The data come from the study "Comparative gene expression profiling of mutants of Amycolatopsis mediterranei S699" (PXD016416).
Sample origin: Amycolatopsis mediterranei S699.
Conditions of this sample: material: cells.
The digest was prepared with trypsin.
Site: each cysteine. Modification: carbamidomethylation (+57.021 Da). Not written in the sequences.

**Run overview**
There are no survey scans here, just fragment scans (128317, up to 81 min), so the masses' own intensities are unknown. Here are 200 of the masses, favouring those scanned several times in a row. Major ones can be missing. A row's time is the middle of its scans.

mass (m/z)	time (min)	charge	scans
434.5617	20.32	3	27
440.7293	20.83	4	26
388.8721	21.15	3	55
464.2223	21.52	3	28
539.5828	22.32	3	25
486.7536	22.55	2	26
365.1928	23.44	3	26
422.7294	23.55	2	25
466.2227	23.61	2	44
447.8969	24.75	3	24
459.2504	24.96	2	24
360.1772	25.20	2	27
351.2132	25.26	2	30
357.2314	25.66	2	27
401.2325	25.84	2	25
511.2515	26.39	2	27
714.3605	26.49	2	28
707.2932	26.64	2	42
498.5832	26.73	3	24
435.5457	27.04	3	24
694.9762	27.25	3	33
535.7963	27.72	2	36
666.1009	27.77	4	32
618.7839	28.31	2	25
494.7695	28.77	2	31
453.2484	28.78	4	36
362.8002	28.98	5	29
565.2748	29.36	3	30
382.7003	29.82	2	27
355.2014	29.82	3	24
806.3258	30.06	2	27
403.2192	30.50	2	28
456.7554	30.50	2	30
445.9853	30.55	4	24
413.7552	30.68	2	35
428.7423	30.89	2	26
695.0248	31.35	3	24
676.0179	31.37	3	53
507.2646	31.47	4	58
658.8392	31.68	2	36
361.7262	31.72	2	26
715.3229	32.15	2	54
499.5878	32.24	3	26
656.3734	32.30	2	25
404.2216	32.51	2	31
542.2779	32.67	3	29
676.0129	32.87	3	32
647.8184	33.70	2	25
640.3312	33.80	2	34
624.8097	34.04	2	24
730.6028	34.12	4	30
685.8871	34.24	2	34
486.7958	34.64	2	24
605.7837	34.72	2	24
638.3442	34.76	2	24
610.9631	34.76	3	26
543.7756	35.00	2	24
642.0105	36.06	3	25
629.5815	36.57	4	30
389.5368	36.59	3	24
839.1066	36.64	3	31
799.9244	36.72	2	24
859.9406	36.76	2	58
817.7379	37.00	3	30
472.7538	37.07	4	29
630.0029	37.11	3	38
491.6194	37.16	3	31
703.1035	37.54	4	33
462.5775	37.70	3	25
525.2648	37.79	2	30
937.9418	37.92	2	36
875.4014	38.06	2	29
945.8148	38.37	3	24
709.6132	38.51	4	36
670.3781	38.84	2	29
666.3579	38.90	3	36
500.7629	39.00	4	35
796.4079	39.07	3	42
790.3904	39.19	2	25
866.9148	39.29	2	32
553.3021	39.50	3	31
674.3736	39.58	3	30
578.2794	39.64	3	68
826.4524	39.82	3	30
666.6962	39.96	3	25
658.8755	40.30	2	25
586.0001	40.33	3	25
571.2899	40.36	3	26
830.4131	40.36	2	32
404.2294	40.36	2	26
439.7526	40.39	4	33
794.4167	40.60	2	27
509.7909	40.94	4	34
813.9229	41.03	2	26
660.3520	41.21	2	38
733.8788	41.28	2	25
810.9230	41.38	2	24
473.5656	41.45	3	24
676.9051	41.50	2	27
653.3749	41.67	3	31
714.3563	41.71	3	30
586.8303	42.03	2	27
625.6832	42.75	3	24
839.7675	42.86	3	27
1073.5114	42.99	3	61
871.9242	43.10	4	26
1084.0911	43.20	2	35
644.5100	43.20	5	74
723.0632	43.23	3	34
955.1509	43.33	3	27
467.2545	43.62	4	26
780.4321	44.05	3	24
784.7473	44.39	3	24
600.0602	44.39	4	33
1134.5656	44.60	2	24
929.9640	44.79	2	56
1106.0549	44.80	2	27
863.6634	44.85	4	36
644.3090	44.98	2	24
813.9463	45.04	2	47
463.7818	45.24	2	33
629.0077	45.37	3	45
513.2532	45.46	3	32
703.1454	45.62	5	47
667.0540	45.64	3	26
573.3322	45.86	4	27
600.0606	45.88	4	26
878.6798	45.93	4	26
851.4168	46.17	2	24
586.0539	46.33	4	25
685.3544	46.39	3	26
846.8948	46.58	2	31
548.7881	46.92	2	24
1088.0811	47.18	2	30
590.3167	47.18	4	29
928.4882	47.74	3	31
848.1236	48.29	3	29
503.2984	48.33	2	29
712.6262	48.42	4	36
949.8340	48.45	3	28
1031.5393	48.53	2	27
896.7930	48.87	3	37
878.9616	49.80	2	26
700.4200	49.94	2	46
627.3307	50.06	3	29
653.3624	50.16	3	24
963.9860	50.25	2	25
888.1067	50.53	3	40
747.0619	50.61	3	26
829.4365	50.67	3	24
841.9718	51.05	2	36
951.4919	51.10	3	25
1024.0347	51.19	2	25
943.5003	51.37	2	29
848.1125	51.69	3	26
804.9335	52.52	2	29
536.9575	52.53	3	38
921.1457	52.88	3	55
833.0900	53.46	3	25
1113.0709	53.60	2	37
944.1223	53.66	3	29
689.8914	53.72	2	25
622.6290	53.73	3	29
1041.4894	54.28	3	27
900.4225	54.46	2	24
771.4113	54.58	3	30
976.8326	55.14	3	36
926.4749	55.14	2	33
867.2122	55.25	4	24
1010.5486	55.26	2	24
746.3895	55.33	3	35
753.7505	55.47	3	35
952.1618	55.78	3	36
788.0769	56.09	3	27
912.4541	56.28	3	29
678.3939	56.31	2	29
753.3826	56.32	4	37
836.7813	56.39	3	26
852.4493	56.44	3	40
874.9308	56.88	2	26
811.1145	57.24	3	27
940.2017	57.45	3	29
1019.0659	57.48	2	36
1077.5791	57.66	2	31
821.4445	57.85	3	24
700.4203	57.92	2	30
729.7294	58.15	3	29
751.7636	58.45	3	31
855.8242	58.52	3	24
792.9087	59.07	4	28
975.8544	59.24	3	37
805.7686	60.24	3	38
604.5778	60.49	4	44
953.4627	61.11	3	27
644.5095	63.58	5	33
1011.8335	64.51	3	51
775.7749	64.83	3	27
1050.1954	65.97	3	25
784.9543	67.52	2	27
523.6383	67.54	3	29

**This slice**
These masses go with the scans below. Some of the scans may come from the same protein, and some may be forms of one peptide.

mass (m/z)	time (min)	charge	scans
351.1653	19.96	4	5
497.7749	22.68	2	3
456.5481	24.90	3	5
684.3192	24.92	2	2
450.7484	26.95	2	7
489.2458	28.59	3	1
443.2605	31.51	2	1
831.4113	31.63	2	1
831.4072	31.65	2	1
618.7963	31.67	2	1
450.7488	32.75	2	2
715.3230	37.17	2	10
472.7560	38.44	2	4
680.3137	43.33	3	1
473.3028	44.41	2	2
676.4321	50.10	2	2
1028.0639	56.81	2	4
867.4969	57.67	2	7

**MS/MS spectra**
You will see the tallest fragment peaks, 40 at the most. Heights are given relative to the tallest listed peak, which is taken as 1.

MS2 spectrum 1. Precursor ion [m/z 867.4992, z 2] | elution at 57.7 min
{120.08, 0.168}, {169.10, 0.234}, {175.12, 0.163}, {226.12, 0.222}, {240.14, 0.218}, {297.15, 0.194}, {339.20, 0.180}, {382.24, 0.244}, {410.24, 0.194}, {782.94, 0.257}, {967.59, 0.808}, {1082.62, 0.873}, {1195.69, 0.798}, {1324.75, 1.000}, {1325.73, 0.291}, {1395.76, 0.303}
Best match: LGPAAELDVPALLDALR
Est. probability: 90%
From: Dihydroxyacetone kinase (RAM_39800, A0A9R0P551)
Annotated peaks: 175.12 is y1 | 967.59 is y9 | 1082.62 is y10 | 1195.69 is y11 | 1324.75 is y12 | 1395.76 is y13 | 339.20 is b4 | 410.24 is b5 | 382.24 is a5 | 169.10 is internal-PA | 226.12 is internal-GPA | 240.14 is internal-PAA | 297.15 is internal-GPAA

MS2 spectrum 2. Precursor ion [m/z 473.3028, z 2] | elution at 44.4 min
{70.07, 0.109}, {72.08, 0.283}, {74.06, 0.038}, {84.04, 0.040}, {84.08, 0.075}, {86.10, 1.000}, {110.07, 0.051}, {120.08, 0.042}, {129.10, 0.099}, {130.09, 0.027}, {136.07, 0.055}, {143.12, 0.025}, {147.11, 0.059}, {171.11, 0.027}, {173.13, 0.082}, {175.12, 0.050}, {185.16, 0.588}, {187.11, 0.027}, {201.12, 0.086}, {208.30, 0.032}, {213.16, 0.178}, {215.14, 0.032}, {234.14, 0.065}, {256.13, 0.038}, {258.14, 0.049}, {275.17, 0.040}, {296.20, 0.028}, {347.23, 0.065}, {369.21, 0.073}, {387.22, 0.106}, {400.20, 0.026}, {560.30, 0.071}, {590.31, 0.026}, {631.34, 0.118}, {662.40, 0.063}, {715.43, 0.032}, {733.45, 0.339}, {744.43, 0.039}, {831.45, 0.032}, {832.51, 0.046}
Best match: LVATTLISK
Est. probability: 99%
From: Dihydroxyacetone kinase (RAM_39800, A0A9R0P551)
Annotated peaks: 147.11 is y1 | 234.14 is y2 | 347.23 is y3 | 662.40 is y6 | 733.45 is y7 | 832.51 is y8 | 213.16 is b2 | 129.10 is y1-H2O | 130.09 is y1-NH3 | 715.43 is y7-H2O | 185.16 is a2 | 143.12 is internal-VA-CO | 171.11 is internal-VA | 173.13 is internal-IS-CO | 201.12 is internal-IS | 215.14 is internal-TL | 387.22 is internal-ATTL | 72.08 is V immonium | 74.06 is T immonium | 84.08 is K-NH3 immonium | 86.10 is L/I immonium

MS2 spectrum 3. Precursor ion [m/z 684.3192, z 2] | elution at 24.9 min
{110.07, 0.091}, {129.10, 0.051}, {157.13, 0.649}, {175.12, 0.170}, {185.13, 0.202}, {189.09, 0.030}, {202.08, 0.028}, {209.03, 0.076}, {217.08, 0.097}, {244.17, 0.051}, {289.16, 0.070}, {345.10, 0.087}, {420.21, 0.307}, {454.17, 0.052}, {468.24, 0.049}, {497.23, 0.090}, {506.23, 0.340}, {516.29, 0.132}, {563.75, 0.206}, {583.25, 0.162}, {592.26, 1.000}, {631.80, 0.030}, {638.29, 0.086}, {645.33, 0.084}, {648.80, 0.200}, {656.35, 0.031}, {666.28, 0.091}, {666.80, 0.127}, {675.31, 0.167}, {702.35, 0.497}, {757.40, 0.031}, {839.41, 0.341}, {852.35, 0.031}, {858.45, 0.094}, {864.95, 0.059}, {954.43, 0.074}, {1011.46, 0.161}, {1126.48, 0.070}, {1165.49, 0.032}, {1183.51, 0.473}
Best match: AIGDGDHGENLNR
Est. probability: 99%
From: Dihydroxyacetone kinase (RAM_39800, A0A9R0P551)
Annotated peaks: 175.12 is y1 | 289.16 is y2 | 516.29 is y4 | 645.33 is y5 | 702.35 is y6 | 839.41 is y7 | 420.21 is y7++ | 954.43 is y8 | 1011.46 is y9 | 506.23 is y9++ | 1126.48 is y10 | 563.75 is y10++ | 1183.51 is y11 | 592.26 is y11++ | 648.80 is y12++ | 185.13 is b2 | 666.28 is b7 | 852.35 is b9 | 497.23 is y9-H2O++ | 1165.49 is y11-H2O | 583.25 is y11-H2O++ | 157.13 is a2 | 638.29 is a7 | 675.31 is p-H2O++ | 345.10 is internal-GDGD | 110.07 is H immonium

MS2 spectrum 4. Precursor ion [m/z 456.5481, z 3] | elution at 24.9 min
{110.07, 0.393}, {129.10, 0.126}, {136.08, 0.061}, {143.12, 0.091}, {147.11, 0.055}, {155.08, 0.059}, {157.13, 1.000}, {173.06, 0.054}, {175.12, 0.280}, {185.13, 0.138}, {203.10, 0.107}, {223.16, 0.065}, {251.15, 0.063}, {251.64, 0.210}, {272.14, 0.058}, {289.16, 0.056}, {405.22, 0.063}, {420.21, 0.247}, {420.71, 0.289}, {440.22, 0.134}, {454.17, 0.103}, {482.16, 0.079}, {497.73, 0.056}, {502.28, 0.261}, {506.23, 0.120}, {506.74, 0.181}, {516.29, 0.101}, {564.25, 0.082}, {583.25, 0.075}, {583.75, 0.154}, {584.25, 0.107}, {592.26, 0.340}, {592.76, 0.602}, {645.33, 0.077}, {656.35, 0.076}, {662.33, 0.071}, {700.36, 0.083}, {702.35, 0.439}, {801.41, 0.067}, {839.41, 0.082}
Same neutral mass as scan 3, at another charge and at about the same time. Shared peaks include scan 3's y2, y4, y5, y6, y7, y7++, y9++ and y11++.
Best match: AIGDGDHGENLNR
Est. probability: 99%
From: Dihydroxyacetone kinase (RAM_39800, A0A9R0P551)
Annotated peaks: 175.12 is y1 | 289.16 is y2 | 516.29 is y4 | 645.33 is y5 | 702.35 is y6 | 839.41 is y7 | 420.21 is y7++ | 506.23 is y9++ | 592.26 is y11++ | 185.13 is b2 | 272.14 is y2-NH3 | 583.25 is y11-H2O++ | 157.13 is a2 | 173.06 is internal-GD | 110.07 is H immonium

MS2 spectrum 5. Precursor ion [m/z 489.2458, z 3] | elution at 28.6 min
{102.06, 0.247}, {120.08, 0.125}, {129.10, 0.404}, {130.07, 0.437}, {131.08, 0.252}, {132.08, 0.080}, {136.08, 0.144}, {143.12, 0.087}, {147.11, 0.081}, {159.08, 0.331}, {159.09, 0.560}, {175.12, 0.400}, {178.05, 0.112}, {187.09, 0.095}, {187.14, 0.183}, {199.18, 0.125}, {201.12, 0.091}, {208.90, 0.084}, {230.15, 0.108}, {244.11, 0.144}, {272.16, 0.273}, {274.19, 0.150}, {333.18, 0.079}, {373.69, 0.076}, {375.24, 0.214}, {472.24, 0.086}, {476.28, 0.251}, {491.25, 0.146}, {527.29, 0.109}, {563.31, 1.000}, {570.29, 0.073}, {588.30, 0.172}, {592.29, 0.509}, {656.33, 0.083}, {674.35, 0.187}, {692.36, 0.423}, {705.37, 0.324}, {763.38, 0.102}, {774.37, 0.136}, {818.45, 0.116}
Best match: TKETAGWESTTVR
Est. probability: 99%
From: Nucleoside triphosphate pyrophosphatase (RAM_04780, A0A9R0U6D5)
Annotated peaks: 175.12 is y1 | 274.19 is y2 | 375.24 is y3 | 476.28 is y4 | 563.31 is y5 | 692.36 is y6 | 230.15 is b2 | 588.30 is b6 | 774.37 is b7 | 674.35 is y6-H2O | 570.29 is b6-H2O | 201.12 is internal-TV | 244.11 is internal-GW | 102.06 is E immonium | 159.09 is W immonium

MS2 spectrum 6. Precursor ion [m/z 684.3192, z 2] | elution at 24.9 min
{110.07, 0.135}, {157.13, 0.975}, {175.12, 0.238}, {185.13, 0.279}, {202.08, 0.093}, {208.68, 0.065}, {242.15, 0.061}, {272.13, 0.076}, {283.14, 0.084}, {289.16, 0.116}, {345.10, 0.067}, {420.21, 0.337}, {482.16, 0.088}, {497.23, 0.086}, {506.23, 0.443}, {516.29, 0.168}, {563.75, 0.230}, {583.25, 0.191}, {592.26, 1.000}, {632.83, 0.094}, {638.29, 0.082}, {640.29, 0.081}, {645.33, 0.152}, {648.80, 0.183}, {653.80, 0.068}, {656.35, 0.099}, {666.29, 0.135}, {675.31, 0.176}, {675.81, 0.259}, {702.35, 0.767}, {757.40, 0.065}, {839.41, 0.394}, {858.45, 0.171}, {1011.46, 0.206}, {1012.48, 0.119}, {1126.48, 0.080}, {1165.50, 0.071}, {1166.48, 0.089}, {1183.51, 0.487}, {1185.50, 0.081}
The same precursor as scan 3 and at about the same time. Shared peaks include scan 3's y7++, y9, y9++, y10, y10++, y11, y11++ and y12++.
Best match: AIGDGDHGENLNR
Est. probability: 99%
From: Dihydroxyacetone kinase (RAM_39800, A0A9R0P551)
Annotated peaks: 175.12 is y1 | 289.16 is y2 | 516.29 is y4 | 645.33 is y5 | 702.35 is y6 | 839.41 is y7 | 420.21 is y7++ | 1011.46 is y9 | 506.23 is y9++ | 1126.48 is y10 | 563.75 is y10++ | 1183.51 is y11 | 592.26 is y11++ | 648.80 is y12++ | 185.13 is b2 | 242.15 is b3 | 272.13 is y2-NH3 | 497.23 is y9-H2O++ | 1165.50 is y11-H2O | 1166.48 is y11-NH3 | 583.25 is y11-H2O++ | 157.13 is a2 | 675.31 is p-H2O++ | 675.81 is p-NH3++ | 345.10 is internal-GDGD | 110.07 is H immonium

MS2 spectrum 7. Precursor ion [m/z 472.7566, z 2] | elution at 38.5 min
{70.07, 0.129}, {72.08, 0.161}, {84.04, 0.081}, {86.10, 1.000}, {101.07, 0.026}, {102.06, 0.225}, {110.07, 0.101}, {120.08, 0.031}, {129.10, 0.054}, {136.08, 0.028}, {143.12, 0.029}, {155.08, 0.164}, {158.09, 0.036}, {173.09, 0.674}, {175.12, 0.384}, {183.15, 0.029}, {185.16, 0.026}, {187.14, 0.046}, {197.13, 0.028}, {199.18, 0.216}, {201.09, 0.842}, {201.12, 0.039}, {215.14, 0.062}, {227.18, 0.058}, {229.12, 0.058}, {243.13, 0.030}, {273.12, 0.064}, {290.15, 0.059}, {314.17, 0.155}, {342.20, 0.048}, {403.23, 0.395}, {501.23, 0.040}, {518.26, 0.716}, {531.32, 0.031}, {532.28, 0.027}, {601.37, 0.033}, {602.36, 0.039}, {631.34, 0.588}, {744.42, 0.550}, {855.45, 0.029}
Best match: AELIDLDR
Est. probability: 99%
From: Dihydroxyacetone kinase (RAM_39800, A0A9R0P551)
Annotated peaks: 175.12 is y1 | 290.15 is y2 | 403.23 is y3 | 518.26 is y4 | 631.34 is y5 | 744.42 is y6 | 201.09 is b2 | 314.17 is b3 | 158.09 is y1-NH3 | 273.12 is y2-NH3 | 501.23 is y4-NH3 | 855.45 is y7-H2O | 173.09 is a2 | 199.18 is internal-LI-CO | 201.12 is internal-ID-CO | 215.14 is internal-EL-CO | 227.18 is internal-LI | 229.12 is internal-ID | 243.13 is internal-EL | 342.20 is internal-LID | 84.04 is E-H2O immonium | 86.10 is L/I immonium | 102.06 is E immonium

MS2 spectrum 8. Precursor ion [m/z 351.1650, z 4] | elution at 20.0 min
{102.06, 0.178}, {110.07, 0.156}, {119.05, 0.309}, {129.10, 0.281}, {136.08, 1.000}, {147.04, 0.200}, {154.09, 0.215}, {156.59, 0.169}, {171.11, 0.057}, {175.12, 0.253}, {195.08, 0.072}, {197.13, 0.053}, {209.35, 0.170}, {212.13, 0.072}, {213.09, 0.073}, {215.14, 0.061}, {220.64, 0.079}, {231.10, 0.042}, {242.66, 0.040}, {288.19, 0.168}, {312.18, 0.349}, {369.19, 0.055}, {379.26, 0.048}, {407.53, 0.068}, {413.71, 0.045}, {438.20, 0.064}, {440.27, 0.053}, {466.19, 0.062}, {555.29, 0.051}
Best match: none found

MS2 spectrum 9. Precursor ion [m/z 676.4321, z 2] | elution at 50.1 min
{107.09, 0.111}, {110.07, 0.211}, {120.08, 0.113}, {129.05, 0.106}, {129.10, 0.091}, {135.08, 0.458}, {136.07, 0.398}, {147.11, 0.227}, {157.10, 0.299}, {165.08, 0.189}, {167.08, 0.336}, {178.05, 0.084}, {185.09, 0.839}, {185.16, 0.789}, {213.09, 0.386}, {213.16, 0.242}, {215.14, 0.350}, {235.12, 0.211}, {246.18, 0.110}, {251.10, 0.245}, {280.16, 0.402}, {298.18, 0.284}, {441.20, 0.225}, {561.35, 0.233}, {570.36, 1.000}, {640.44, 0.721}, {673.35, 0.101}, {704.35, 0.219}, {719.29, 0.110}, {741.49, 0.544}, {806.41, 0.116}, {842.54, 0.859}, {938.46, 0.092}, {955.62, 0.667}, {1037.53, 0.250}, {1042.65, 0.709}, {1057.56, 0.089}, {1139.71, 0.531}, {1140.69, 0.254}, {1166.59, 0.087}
Best match: LVPSLTTPIALVK
Est. probability: 99%
From: Mini-circle protein (RAM_25650, A0A9R0NZQ3)
Annotated peaks: 147.11 is y1 | 246.18 is y2 | 640.44 is y6 | 741.49 is y7 | 842.54 is y8 | 955.62 is y9 | 1042.65 is y10 | 1139.71 is y11 | 570.36 is y11++ | 213.16 is b2 | 129.10 is y1-H2O | 561.35 is y11-H2O++ | 185.16 is a2 | 157.10 is internal-PS-CO | 167.08 is internal-PS-H2O | 185.09 is internal-PS | 215.14 is internal-LT | 280.16 is internal-PSL-H2O | 298.18 is internal-PSL

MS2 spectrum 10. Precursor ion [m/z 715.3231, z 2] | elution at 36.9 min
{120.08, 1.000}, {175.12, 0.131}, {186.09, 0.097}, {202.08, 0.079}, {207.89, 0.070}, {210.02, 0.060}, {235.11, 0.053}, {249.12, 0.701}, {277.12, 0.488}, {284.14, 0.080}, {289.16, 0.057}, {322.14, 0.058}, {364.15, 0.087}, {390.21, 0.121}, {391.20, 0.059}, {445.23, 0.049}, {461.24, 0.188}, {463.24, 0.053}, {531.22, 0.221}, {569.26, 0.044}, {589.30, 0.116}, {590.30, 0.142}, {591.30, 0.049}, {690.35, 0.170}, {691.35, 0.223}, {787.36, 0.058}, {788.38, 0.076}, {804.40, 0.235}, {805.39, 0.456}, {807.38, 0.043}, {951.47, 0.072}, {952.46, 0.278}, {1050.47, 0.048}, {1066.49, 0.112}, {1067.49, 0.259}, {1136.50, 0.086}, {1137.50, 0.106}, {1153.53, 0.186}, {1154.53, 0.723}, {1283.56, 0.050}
Best match: no reliable match
Several fragments fit a peptide of similar m/z: FESNFNTQATNR, 2+, precursor 714.83. Ions: 175.12 is y1 | 277.12 is b2 | 289.16 is y2 | 364.15 is b3 | 390.21 is y3 | 461.24 is y4 | 589.30 is y5 | 690.35 is y6 | 804.40 is y7 | 951.47 is y8

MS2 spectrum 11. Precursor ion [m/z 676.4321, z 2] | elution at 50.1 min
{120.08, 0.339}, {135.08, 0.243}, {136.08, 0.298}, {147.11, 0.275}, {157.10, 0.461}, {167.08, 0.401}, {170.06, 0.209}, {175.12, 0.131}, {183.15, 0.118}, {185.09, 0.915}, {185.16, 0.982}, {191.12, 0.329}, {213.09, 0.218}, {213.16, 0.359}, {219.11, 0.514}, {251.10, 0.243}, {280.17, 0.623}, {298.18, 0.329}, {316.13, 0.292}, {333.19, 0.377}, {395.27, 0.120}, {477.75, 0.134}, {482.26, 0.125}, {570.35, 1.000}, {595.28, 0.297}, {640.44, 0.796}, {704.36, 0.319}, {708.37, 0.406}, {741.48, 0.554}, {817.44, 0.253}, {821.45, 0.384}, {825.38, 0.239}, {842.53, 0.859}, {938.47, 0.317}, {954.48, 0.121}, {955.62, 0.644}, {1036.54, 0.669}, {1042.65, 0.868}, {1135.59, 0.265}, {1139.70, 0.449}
Same precursor as scan 9 and at about the same time. The peaks in common include scan 9's y1, y6, y7, y8, y9, y10, y11 and y11++.
Best match: LVPSLTTPIALVK
Est. probability: 99%
From: Mini-circle protein (RAM_25650, A0A9R0NZQ3)
Annotated peaks: 147.11 is y1 | 640.44 is y6 | 741.48 is y7 | 842.53 is y8 | 955.62 is y9 | 1042.65 is y10 | 1139.70 is y11 | 570.35 is y11++ | 213.16 is b2 | 185.16 is a2 | 157.10 is internal-PS-CO | 167.08 is internal-PS-H2O | 185.09 is internal-PS | 280.17 is internal-PSL-H2O | 298.18 is internal-PSL | 395.27 is internal-PIAL
Another precursor seems to contribute: AFVSQILFDGTR, 2+, precursor 677.36. Ions: 175.12 is y1 | 219.11 is b2 | 333.19 is y3 | 595.28 is y5 | 708.37 is y6 | 821.45 is y7 | 1036.54 is y9

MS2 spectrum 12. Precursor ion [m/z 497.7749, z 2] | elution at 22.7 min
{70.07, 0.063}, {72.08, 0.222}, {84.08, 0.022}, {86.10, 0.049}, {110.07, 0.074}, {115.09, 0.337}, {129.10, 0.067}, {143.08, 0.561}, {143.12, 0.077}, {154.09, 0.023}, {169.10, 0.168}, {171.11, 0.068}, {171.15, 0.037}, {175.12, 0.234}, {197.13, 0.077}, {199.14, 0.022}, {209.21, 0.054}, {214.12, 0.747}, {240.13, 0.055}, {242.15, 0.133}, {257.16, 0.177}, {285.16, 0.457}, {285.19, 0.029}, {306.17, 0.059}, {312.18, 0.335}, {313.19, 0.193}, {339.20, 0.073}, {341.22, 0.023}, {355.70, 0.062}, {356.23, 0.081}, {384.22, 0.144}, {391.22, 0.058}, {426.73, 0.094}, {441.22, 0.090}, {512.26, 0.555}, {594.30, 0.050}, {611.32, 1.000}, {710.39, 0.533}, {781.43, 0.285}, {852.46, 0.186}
Best match: AAAAVVAEHR
Est. probability: 99%
From: Dihydroxyacetone kinase (RAM_39800, A0A9R0P551)
Annotated peaks: 175.12 is y1 | 312.18 is y2 | 441.22 is y3 | 512.26 is y4 | 611.32 is y5 | 306.17 is y5++ | 710.39 is y6 | 355.70 is y6++ | 781.43 is y7 | 391.22 is y7++ | 852.46 is y8 | 426.73 is y8++ | 143.08 is b2 | 214.12 is b3 | 285.16 is b4 | 384.22 is b5 | 594.30 is y5-NH3 | 115.09 is a2 | 257.16 is a4 | 143.12 is internal-AV-CO | 171.11 is internal-AV | 171.15 is internal-VV-CO | 199.14 is internal-VV | 242.15 is internal-AAV | 313.19 is internal-AAAV | 341.22 is internal-AAVV | 72.08 is V immonium | 110.07 is H immonium

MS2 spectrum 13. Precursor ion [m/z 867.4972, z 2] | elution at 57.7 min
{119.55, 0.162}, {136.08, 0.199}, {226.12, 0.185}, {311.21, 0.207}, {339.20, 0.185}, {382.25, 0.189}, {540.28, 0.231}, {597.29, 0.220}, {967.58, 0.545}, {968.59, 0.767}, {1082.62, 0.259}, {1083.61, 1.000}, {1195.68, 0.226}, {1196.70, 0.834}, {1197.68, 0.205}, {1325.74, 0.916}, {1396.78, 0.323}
Same precursor as scan 1 and at about the same time. The peaks in common include that scan's b4, y9, y10 and y11.
Best match: LGPAAELDVPALLDALR
Est. probability: 90%
From: Dihydroxyacetone kinase (RAM_39800, A0A9R0P551)
Annotated peaks: 967.58 is y9 | 1082.62 is y10 | 1195.68 is y11 | 339.20 is b4 | 311.21 is a4

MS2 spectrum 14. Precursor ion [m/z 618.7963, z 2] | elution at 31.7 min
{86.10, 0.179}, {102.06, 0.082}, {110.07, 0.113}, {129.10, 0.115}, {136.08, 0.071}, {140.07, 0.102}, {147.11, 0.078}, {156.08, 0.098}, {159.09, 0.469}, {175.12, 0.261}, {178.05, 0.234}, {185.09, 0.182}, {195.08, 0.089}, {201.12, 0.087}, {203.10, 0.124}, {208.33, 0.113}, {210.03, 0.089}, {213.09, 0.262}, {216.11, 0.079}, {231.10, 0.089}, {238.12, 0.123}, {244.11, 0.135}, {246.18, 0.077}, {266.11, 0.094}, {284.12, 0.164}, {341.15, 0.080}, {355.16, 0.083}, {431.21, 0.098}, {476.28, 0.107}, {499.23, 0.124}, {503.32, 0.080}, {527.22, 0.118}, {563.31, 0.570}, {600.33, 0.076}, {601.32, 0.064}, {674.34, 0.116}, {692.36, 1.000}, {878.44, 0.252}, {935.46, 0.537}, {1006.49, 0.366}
Compared with scan 5, this peptide measures about 229.14 Da lighter. Recurring here: scan 5's y1, y4, y5 and y6.
Best match: ETAGWESTTVR
Est. probability: 99%
From: Nucleoside triphosphate pyrophosphatase (RAM_04780, A0A9R0U6D5)
Annotated peaks: 175.12 is y1 | 476.28 is y4 | 563.31 is y5 | 692.36 is y6 | 878.44 is y7 | 935.46 is y8 | 1006.49 is y9 | 231.10 is b2 | 674.34 is y6-H2O | 431.21 is y7-NH3++ | 213.09 is b2-H2O | 284.12 is b3-H2O | 341.15 is b4-H2O | 527.22 is b5-H2O | 102.06 is a1 | 203.10 is a2 | 201.12 is internal-TV | 216.11 is internal-GW-CO | 244.11 is internal-GW | 159.09 is W immonium

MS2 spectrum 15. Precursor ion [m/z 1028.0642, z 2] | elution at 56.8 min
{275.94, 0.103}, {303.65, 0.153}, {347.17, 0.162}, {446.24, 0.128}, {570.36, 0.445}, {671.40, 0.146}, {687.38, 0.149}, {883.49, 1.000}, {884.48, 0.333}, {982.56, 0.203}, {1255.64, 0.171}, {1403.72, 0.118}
Best match: GFAAVVAALDSAVPDTPGGVLK
Est. probability: 90%
From: Dihydroxyacetone kinase (RAM_39800, A0A9R0P551)
Annotated peaks: 570.36 is y6 | 671.40 is y7 | 883.49 is y9 | 982.56 is y10 | 1255.64 is y13 | 347.17 is b4 | 446.24 is b5 | 687.38 is b8

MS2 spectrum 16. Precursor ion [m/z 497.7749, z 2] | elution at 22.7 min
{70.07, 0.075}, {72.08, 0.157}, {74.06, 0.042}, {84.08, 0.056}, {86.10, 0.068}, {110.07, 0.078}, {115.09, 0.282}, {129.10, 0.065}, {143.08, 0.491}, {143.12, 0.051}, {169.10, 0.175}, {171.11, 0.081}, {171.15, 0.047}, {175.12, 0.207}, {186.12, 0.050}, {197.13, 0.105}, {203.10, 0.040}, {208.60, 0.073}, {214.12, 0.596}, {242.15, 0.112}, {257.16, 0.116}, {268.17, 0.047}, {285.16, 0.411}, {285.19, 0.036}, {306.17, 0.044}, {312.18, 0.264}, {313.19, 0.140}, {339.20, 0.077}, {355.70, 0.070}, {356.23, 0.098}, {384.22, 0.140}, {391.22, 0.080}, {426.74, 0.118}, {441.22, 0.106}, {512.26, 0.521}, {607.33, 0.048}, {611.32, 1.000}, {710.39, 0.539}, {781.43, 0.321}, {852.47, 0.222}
Same precursor as scan 12 and at about the same time. The peaks in common include scan 12's y5, y5++, y6, y6++, y7, y7++, y8 and y8++.
Best match: AAAAVVAEHR
Est. probability: 99%
From: Dihydroxyacetone kinase (RAM_39800, A0A9R0P551)
Annotated peaks: 175.12 is y1 | 312.18 is y2 | 441.22 is y3 | 512.26 is y4 | 611.32 is y5 | 306.17 is y5++ | 710.39 is y6 | 355.70 is y6++ | 781.43 is y7 | 391.22 is y7++ | 852.47 is y8 | 426.74 is y8++ | 143.08 is b2 | 214.12 is b3 | 285.16 is b4 | 384.22 is b5 | 115.09 is a2 | 186.12 is a3 | 257.16 is a4 | 356.23 is a5 | 143.12 is internal-AV-CO | 171.11 is internal-AV | 242.15 is internal-AAV | 313.19 is internal-AAAV | 72.08 is V immonium | 110.07 is H immonium

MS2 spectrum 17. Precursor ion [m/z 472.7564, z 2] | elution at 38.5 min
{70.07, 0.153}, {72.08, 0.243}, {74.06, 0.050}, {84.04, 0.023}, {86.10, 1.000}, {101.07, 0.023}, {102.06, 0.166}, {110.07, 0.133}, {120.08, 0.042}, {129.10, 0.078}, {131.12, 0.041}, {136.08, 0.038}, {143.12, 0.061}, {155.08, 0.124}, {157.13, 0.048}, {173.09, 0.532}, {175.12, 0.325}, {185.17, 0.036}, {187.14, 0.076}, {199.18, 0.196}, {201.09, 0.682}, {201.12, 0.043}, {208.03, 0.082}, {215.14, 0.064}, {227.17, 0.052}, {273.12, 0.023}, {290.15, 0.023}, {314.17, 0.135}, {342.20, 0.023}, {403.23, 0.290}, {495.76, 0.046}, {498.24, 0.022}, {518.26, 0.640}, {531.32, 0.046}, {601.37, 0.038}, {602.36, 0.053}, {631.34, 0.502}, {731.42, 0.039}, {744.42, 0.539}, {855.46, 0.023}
The same precursor as scan 7 and at about the same time. Recurring here: scan 7's b2, b3, y1, y2, y3, y4, y5 and y6.
Best match: AELIDLDR
Est. probability: 99%
From: Dihydroxyacetone kinase (RAM_39800, A0A9R0P551)
Annotated peaks: 175.12 is y1 | 290.15 is y2 | 403.23 is y3 | 518.26 is y4 | 631.34 is y5 | 744.42 is y6 | 201.09 is b2 | 314.17 is b3 | 273.12 is y2-NH3 | 855.46 is y7-H2O | 173.09 is a2 | 199.18 is internal-LI-CO | 227.17 is internal-LI | 342.20 is internal-LID | 84.04 is E-H2O immonium | 86.10 is L/I immonium | 102.06 is E immonium

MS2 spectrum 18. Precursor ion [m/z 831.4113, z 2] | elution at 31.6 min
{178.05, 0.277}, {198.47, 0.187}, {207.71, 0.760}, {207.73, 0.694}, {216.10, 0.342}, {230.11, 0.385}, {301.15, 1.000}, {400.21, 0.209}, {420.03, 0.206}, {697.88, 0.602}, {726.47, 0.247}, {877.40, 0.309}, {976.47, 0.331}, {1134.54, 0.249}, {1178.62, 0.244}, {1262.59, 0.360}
Best match: TQAVQSAVSDAQTAER
Est. probability: 90%
From: histidine kinase (RAM_47545, A0A9R0P9B3)
Annotated peaks: 877.40 is y8 | 976.47 is y9 | 1134.54 is y11 | 1262.59 is y12 | 230.11 is b2 | 301.15 is b3 | 400.21 is b4 | 216.10 is internal-QS

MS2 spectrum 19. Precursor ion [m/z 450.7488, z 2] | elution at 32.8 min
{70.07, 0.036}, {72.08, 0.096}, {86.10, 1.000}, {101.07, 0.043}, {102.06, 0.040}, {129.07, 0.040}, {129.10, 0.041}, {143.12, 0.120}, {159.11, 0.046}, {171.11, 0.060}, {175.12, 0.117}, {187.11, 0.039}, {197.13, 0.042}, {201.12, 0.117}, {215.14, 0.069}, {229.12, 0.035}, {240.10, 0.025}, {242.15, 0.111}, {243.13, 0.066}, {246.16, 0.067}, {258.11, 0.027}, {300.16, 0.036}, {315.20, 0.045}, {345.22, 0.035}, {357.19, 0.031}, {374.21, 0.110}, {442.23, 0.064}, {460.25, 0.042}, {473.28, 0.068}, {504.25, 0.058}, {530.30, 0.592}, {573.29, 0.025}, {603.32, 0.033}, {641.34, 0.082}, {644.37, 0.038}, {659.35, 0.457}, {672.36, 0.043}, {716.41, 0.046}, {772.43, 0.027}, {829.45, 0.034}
Best match: AGLEGVQAR
Est. probability: 99%
From: Dihydroxyacetone kinase (RAM_39800, A0A9R0P551)
Annotated peaks: 175.12 is y1 | 246.16 is y2 | 374.21 is y3 | 473.28 is y4 | 530.30 is y5 | 659.35 is y6 | 772.43 is y7 | 829.45 is y8 | 129.07 is b2 | 242.15 is b3 | 357.19 is y3-NH3 | 641.34 is y6-H2O | 101.07 is a2 | 442.23 is p-NH3++ | 143.12 is internal-GL-CO | 171.11 is internal-GL | 215.14 is internal-LE-CO | 243.13 is internal-LE | 300.16 is internal-GLE | 72.08 is V immonium | 86.10 is L/I immonium | 102.06 is E immonium

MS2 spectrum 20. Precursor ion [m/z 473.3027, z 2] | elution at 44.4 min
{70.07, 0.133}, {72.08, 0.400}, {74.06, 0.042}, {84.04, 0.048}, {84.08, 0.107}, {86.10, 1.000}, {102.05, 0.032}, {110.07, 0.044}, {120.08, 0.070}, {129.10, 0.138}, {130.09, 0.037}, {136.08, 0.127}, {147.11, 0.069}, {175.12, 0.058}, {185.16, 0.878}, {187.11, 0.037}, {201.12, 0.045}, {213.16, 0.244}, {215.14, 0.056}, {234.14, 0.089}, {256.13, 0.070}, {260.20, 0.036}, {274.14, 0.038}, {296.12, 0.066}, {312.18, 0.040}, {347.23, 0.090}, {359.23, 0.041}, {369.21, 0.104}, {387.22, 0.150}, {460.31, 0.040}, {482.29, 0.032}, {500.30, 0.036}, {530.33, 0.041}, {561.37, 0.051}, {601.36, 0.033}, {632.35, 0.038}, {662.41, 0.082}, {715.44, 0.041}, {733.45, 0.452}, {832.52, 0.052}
Same precursor as scan 2 and at about the same time. Shared peaks include scan 2's b2, y1, y2, y3, y6, y7 and y8.
Best match: LVATTLISK
Est. probability: 99%
From: Dihydroxyacetone kinase (RAM_39800, A0A9R0P551)
Annotated peaks: 147.11 is y1 | 234.14 is y2 | 347.23 is y3 | 460.31 is y4 | 662.41 is y6 | 733.45 is y7 | 832.52 is y8 | 213.16 is b2 | 129.10 is y1-H2O | 130.09 is y1-NH3 | 715.44 is y7-H2O | 185.16 is a2 | 201.12 is internal-IS | 215.14 is internal-TL | 256.13 is internal-ATT-H2O | 274.14 is internal-ATT | 387.22 is internal-ATTL | 72.08 is V immonium | 74.06 is T immonium | 84.08 is K-NH3 immonium | 86.10 is L/I immonium

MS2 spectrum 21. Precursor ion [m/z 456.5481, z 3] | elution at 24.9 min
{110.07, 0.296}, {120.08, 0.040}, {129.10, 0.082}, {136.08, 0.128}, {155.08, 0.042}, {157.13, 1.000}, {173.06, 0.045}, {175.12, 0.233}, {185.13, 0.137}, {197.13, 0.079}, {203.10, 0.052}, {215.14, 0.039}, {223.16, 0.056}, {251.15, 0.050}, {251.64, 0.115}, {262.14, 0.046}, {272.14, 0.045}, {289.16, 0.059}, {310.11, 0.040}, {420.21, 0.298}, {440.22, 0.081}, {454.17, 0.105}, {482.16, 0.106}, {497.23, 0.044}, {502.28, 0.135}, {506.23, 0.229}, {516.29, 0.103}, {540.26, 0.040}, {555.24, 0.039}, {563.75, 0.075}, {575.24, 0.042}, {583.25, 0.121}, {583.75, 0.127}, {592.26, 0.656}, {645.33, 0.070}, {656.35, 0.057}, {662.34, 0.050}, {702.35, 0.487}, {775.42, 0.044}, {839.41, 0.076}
Same precursor as scan 4 and at about the same time. Shared peaks include that scan's y2, y4, y5, y6, y7, y7++, y9++ and y11++.
Best match: AIGDGDHGENLNR
Est. probability: 99%
From: Dihydroxyacetone kinase (RAM_39800, A0A9R0P551)
Annotated peaks: 175.12 is y1 | 289.16 is y2 | 516.29 is y4 | 645.33 is y5 | 702.35 is y6 | 839.41 is y7 | 420.21 is y7++ | 506.23 is y9++ | 563.75 is y10++ | 592.26 is y11++ | 185.13 is b2 | 272.14 is y2-NH3 | 497.23 is y9-H2O++ | 583.25 is y11-H2O++ | 157.13 is a2 | 173.06 is internal-GD | 310.11 is internal-GDH | 110.07 is H immonium | 583.75 is y11-H2O++ M+1

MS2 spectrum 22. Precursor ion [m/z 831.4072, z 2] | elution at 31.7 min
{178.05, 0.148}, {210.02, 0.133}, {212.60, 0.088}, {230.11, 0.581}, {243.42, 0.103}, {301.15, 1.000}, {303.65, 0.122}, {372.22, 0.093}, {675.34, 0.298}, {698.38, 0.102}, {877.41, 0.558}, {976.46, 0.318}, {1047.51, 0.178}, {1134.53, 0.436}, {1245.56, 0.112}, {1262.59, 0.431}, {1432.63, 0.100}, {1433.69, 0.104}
The same precursor as scan 18 and at about the same time. The peaks in common include that scan's b2, b3, y8, y9, y11 and y12.
Best match: TQAVQSAVSDAQTAER
Est. probability: 99%
From: histidine kinase (RAM_47545, A0A9R0P9B3)
Annotated peaks: 675.34 is y6 | 877.41 is y8 | 976.46 is y9 | 1047.51 is y10 | 1134.53 is y11 | 1262.59 is y12 | 230.11 is b2 | 301.15 is b3 | 1245.56 is y12-NH3

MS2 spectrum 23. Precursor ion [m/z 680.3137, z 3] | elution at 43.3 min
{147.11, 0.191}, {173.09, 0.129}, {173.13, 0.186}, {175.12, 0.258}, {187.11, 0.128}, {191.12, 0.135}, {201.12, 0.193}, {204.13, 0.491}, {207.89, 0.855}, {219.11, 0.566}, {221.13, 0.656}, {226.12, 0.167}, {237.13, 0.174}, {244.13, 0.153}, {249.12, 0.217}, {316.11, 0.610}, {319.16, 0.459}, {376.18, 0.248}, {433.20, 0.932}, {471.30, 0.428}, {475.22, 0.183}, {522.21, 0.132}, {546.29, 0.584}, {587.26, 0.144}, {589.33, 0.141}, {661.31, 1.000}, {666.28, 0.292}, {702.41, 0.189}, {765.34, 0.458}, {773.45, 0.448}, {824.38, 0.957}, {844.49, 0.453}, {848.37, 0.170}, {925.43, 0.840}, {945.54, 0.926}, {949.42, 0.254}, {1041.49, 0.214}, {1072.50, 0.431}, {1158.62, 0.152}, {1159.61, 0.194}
Best match: no reliable match

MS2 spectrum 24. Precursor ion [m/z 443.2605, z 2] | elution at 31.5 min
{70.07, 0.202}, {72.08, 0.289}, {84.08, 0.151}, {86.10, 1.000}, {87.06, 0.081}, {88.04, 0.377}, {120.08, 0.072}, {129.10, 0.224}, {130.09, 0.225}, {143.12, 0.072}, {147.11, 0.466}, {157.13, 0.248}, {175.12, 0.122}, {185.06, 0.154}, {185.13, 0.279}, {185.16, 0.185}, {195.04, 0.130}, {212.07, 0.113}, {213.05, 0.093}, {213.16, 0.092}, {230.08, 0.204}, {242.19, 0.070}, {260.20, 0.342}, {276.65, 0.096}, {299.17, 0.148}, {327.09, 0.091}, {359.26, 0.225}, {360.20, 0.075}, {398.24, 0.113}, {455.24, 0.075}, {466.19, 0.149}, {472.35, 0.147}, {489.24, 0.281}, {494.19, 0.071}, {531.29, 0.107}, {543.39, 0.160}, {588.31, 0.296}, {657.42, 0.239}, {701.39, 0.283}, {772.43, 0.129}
Best match: LALVENAR
Est. probability: 99%
From: Mini-circle protein (RAM_25650, A0A9R0NZQ3)
Annotated peaks: 175.12 is y1 | 360.20 is y3 | 489.24 is y4 | 588.31 is y5 | 701.39 is y6 | 772.43 is y7 | 185.13 is b2 | 157.13 is a2 | 72.08 is V immonium | 86.10 is L/I immonium | 87.06 is N immonium

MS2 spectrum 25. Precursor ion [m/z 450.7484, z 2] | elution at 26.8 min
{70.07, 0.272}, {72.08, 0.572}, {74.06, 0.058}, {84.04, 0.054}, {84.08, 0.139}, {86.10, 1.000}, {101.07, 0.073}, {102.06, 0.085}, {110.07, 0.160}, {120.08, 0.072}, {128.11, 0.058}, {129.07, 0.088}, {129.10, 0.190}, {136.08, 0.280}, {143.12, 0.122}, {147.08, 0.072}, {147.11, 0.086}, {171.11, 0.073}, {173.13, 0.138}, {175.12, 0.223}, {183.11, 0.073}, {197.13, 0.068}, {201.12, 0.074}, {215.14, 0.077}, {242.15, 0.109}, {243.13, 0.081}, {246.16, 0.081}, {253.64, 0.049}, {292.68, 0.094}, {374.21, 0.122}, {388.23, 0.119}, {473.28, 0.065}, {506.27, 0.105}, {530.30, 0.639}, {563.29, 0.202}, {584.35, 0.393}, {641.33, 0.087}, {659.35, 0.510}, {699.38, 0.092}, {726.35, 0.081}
The same precursor as scan 19, but 6 min earlier. The peaks in common include that scan's b2, b3, y1, y2, y3, y4, y5 and y6.
Best match: AGLEGVQAR
Est. probability: 99%
From: Dihydroxyacetone kinase (RAM_39800, A0A9R0P551)
Annotated peaks: 175.12 is y1 | 246.16 is y2 | 374.21 is y3 | 473.28 is y4 | 530.30 is y5 | 659.35 is y6 | 129.07 is b2 | 242.15 is b3 | 641.33 is y6-H2O | 101.07 is a2 | 143.12 is internal-GL-CO | 171.11 is internal-GL | 215.14 is internal-LE-CO | 243.13 is internal-LE | 72.08 is V immonium | 84.04 is E-H2O immonium | 86.10 is L/I immonium | 102.06 is E immonium

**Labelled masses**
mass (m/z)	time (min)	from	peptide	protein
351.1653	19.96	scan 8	unknown	-
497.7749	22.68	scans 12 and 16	AAAAVVAEHR	Dihydroxyacetone kinase (A0A9R0P551)
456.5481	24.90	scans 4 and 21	AIGDGDHGENLNR	Dihydroxyacetone kinase (A0A9R0P551)
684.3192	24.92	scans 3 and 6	AIGDGDHGENLNR	Dihydroxyacetone kinase (A0A9R0P551)
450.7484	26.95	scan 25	AGLEGVQAR	Dihydroxyacetone kinase (A0A9R0P551)
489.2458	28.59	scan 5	TKETAGWESTTVR	Nucleoside triphosphate pyrophosphatase (A0A9R0U6D5)
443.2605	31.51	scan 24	LALVENAR	Mini-circle protein (A0A9R0NZQ3)
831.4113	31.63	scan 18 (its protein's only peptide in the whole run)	TQAVQSAVSDAQTAER	histidine kinase (A0A9R0P9B3) (rests on one peptide)
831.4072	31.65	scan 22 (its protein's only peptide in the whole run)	TQAVQSAVSDAQTAER	histidine kinase (A0A9R0P9B3) (rests on one peptide)
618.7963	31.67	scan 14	ETAGWESTTVR	Nucleoside triphosphate pyrophosphatase (A0A9R0U6D5)
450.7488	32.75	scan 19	AGLEGVQAR	Dihydroxyacetone kinase (A0A9R0P551)
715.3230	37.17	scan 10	unknown	-
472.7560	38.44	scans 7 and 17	AELIDLDR	Dihydroxyacetone kinase (A0A9R0P551)
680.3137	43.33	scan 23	unknown	-
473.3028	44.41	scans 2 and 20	LVATTLISK	Dihydroxyacetone kinase (A0A9R0P551)
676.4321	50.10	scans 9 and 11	LVPSLTTPIALVK	Mini-circle protein (A0A9R0NZQ3)
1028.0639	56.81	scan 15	GFAAVVAALDSAVPDTPGGVLK	Dihydroxyacetone kinase (A0A9R0P551)
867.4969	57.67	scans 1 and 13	LGPAAELDVPALLDALR	Dihydroxyacetone kinase (A0A9R0P551)

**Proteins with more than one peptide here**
- Scans 1, 2, 3, 4, 6, 7, 12, 13, 15, 16, 17, 19, 20, 21 and 25: 7 peptides of Dihydroxyacetone kinase (RAM_39800, A0A9R0P551). These scans cover residues 14-75 and 95-120 of its 209 residues.
- Scans 5 and 14: 2 peptides of Nucleoside triphosphate pyrophosphatase (RAM_04780, A0A9R0U6D5). These scans cover residues 124-136 of its 209 residues.
- Scans 9, 11 and 24: 2 peptides of Mini-circle protein (RAM_25650, A0A9R0NZQ3). These scans cover residues 25-32 and 43-55 of its 161 residues.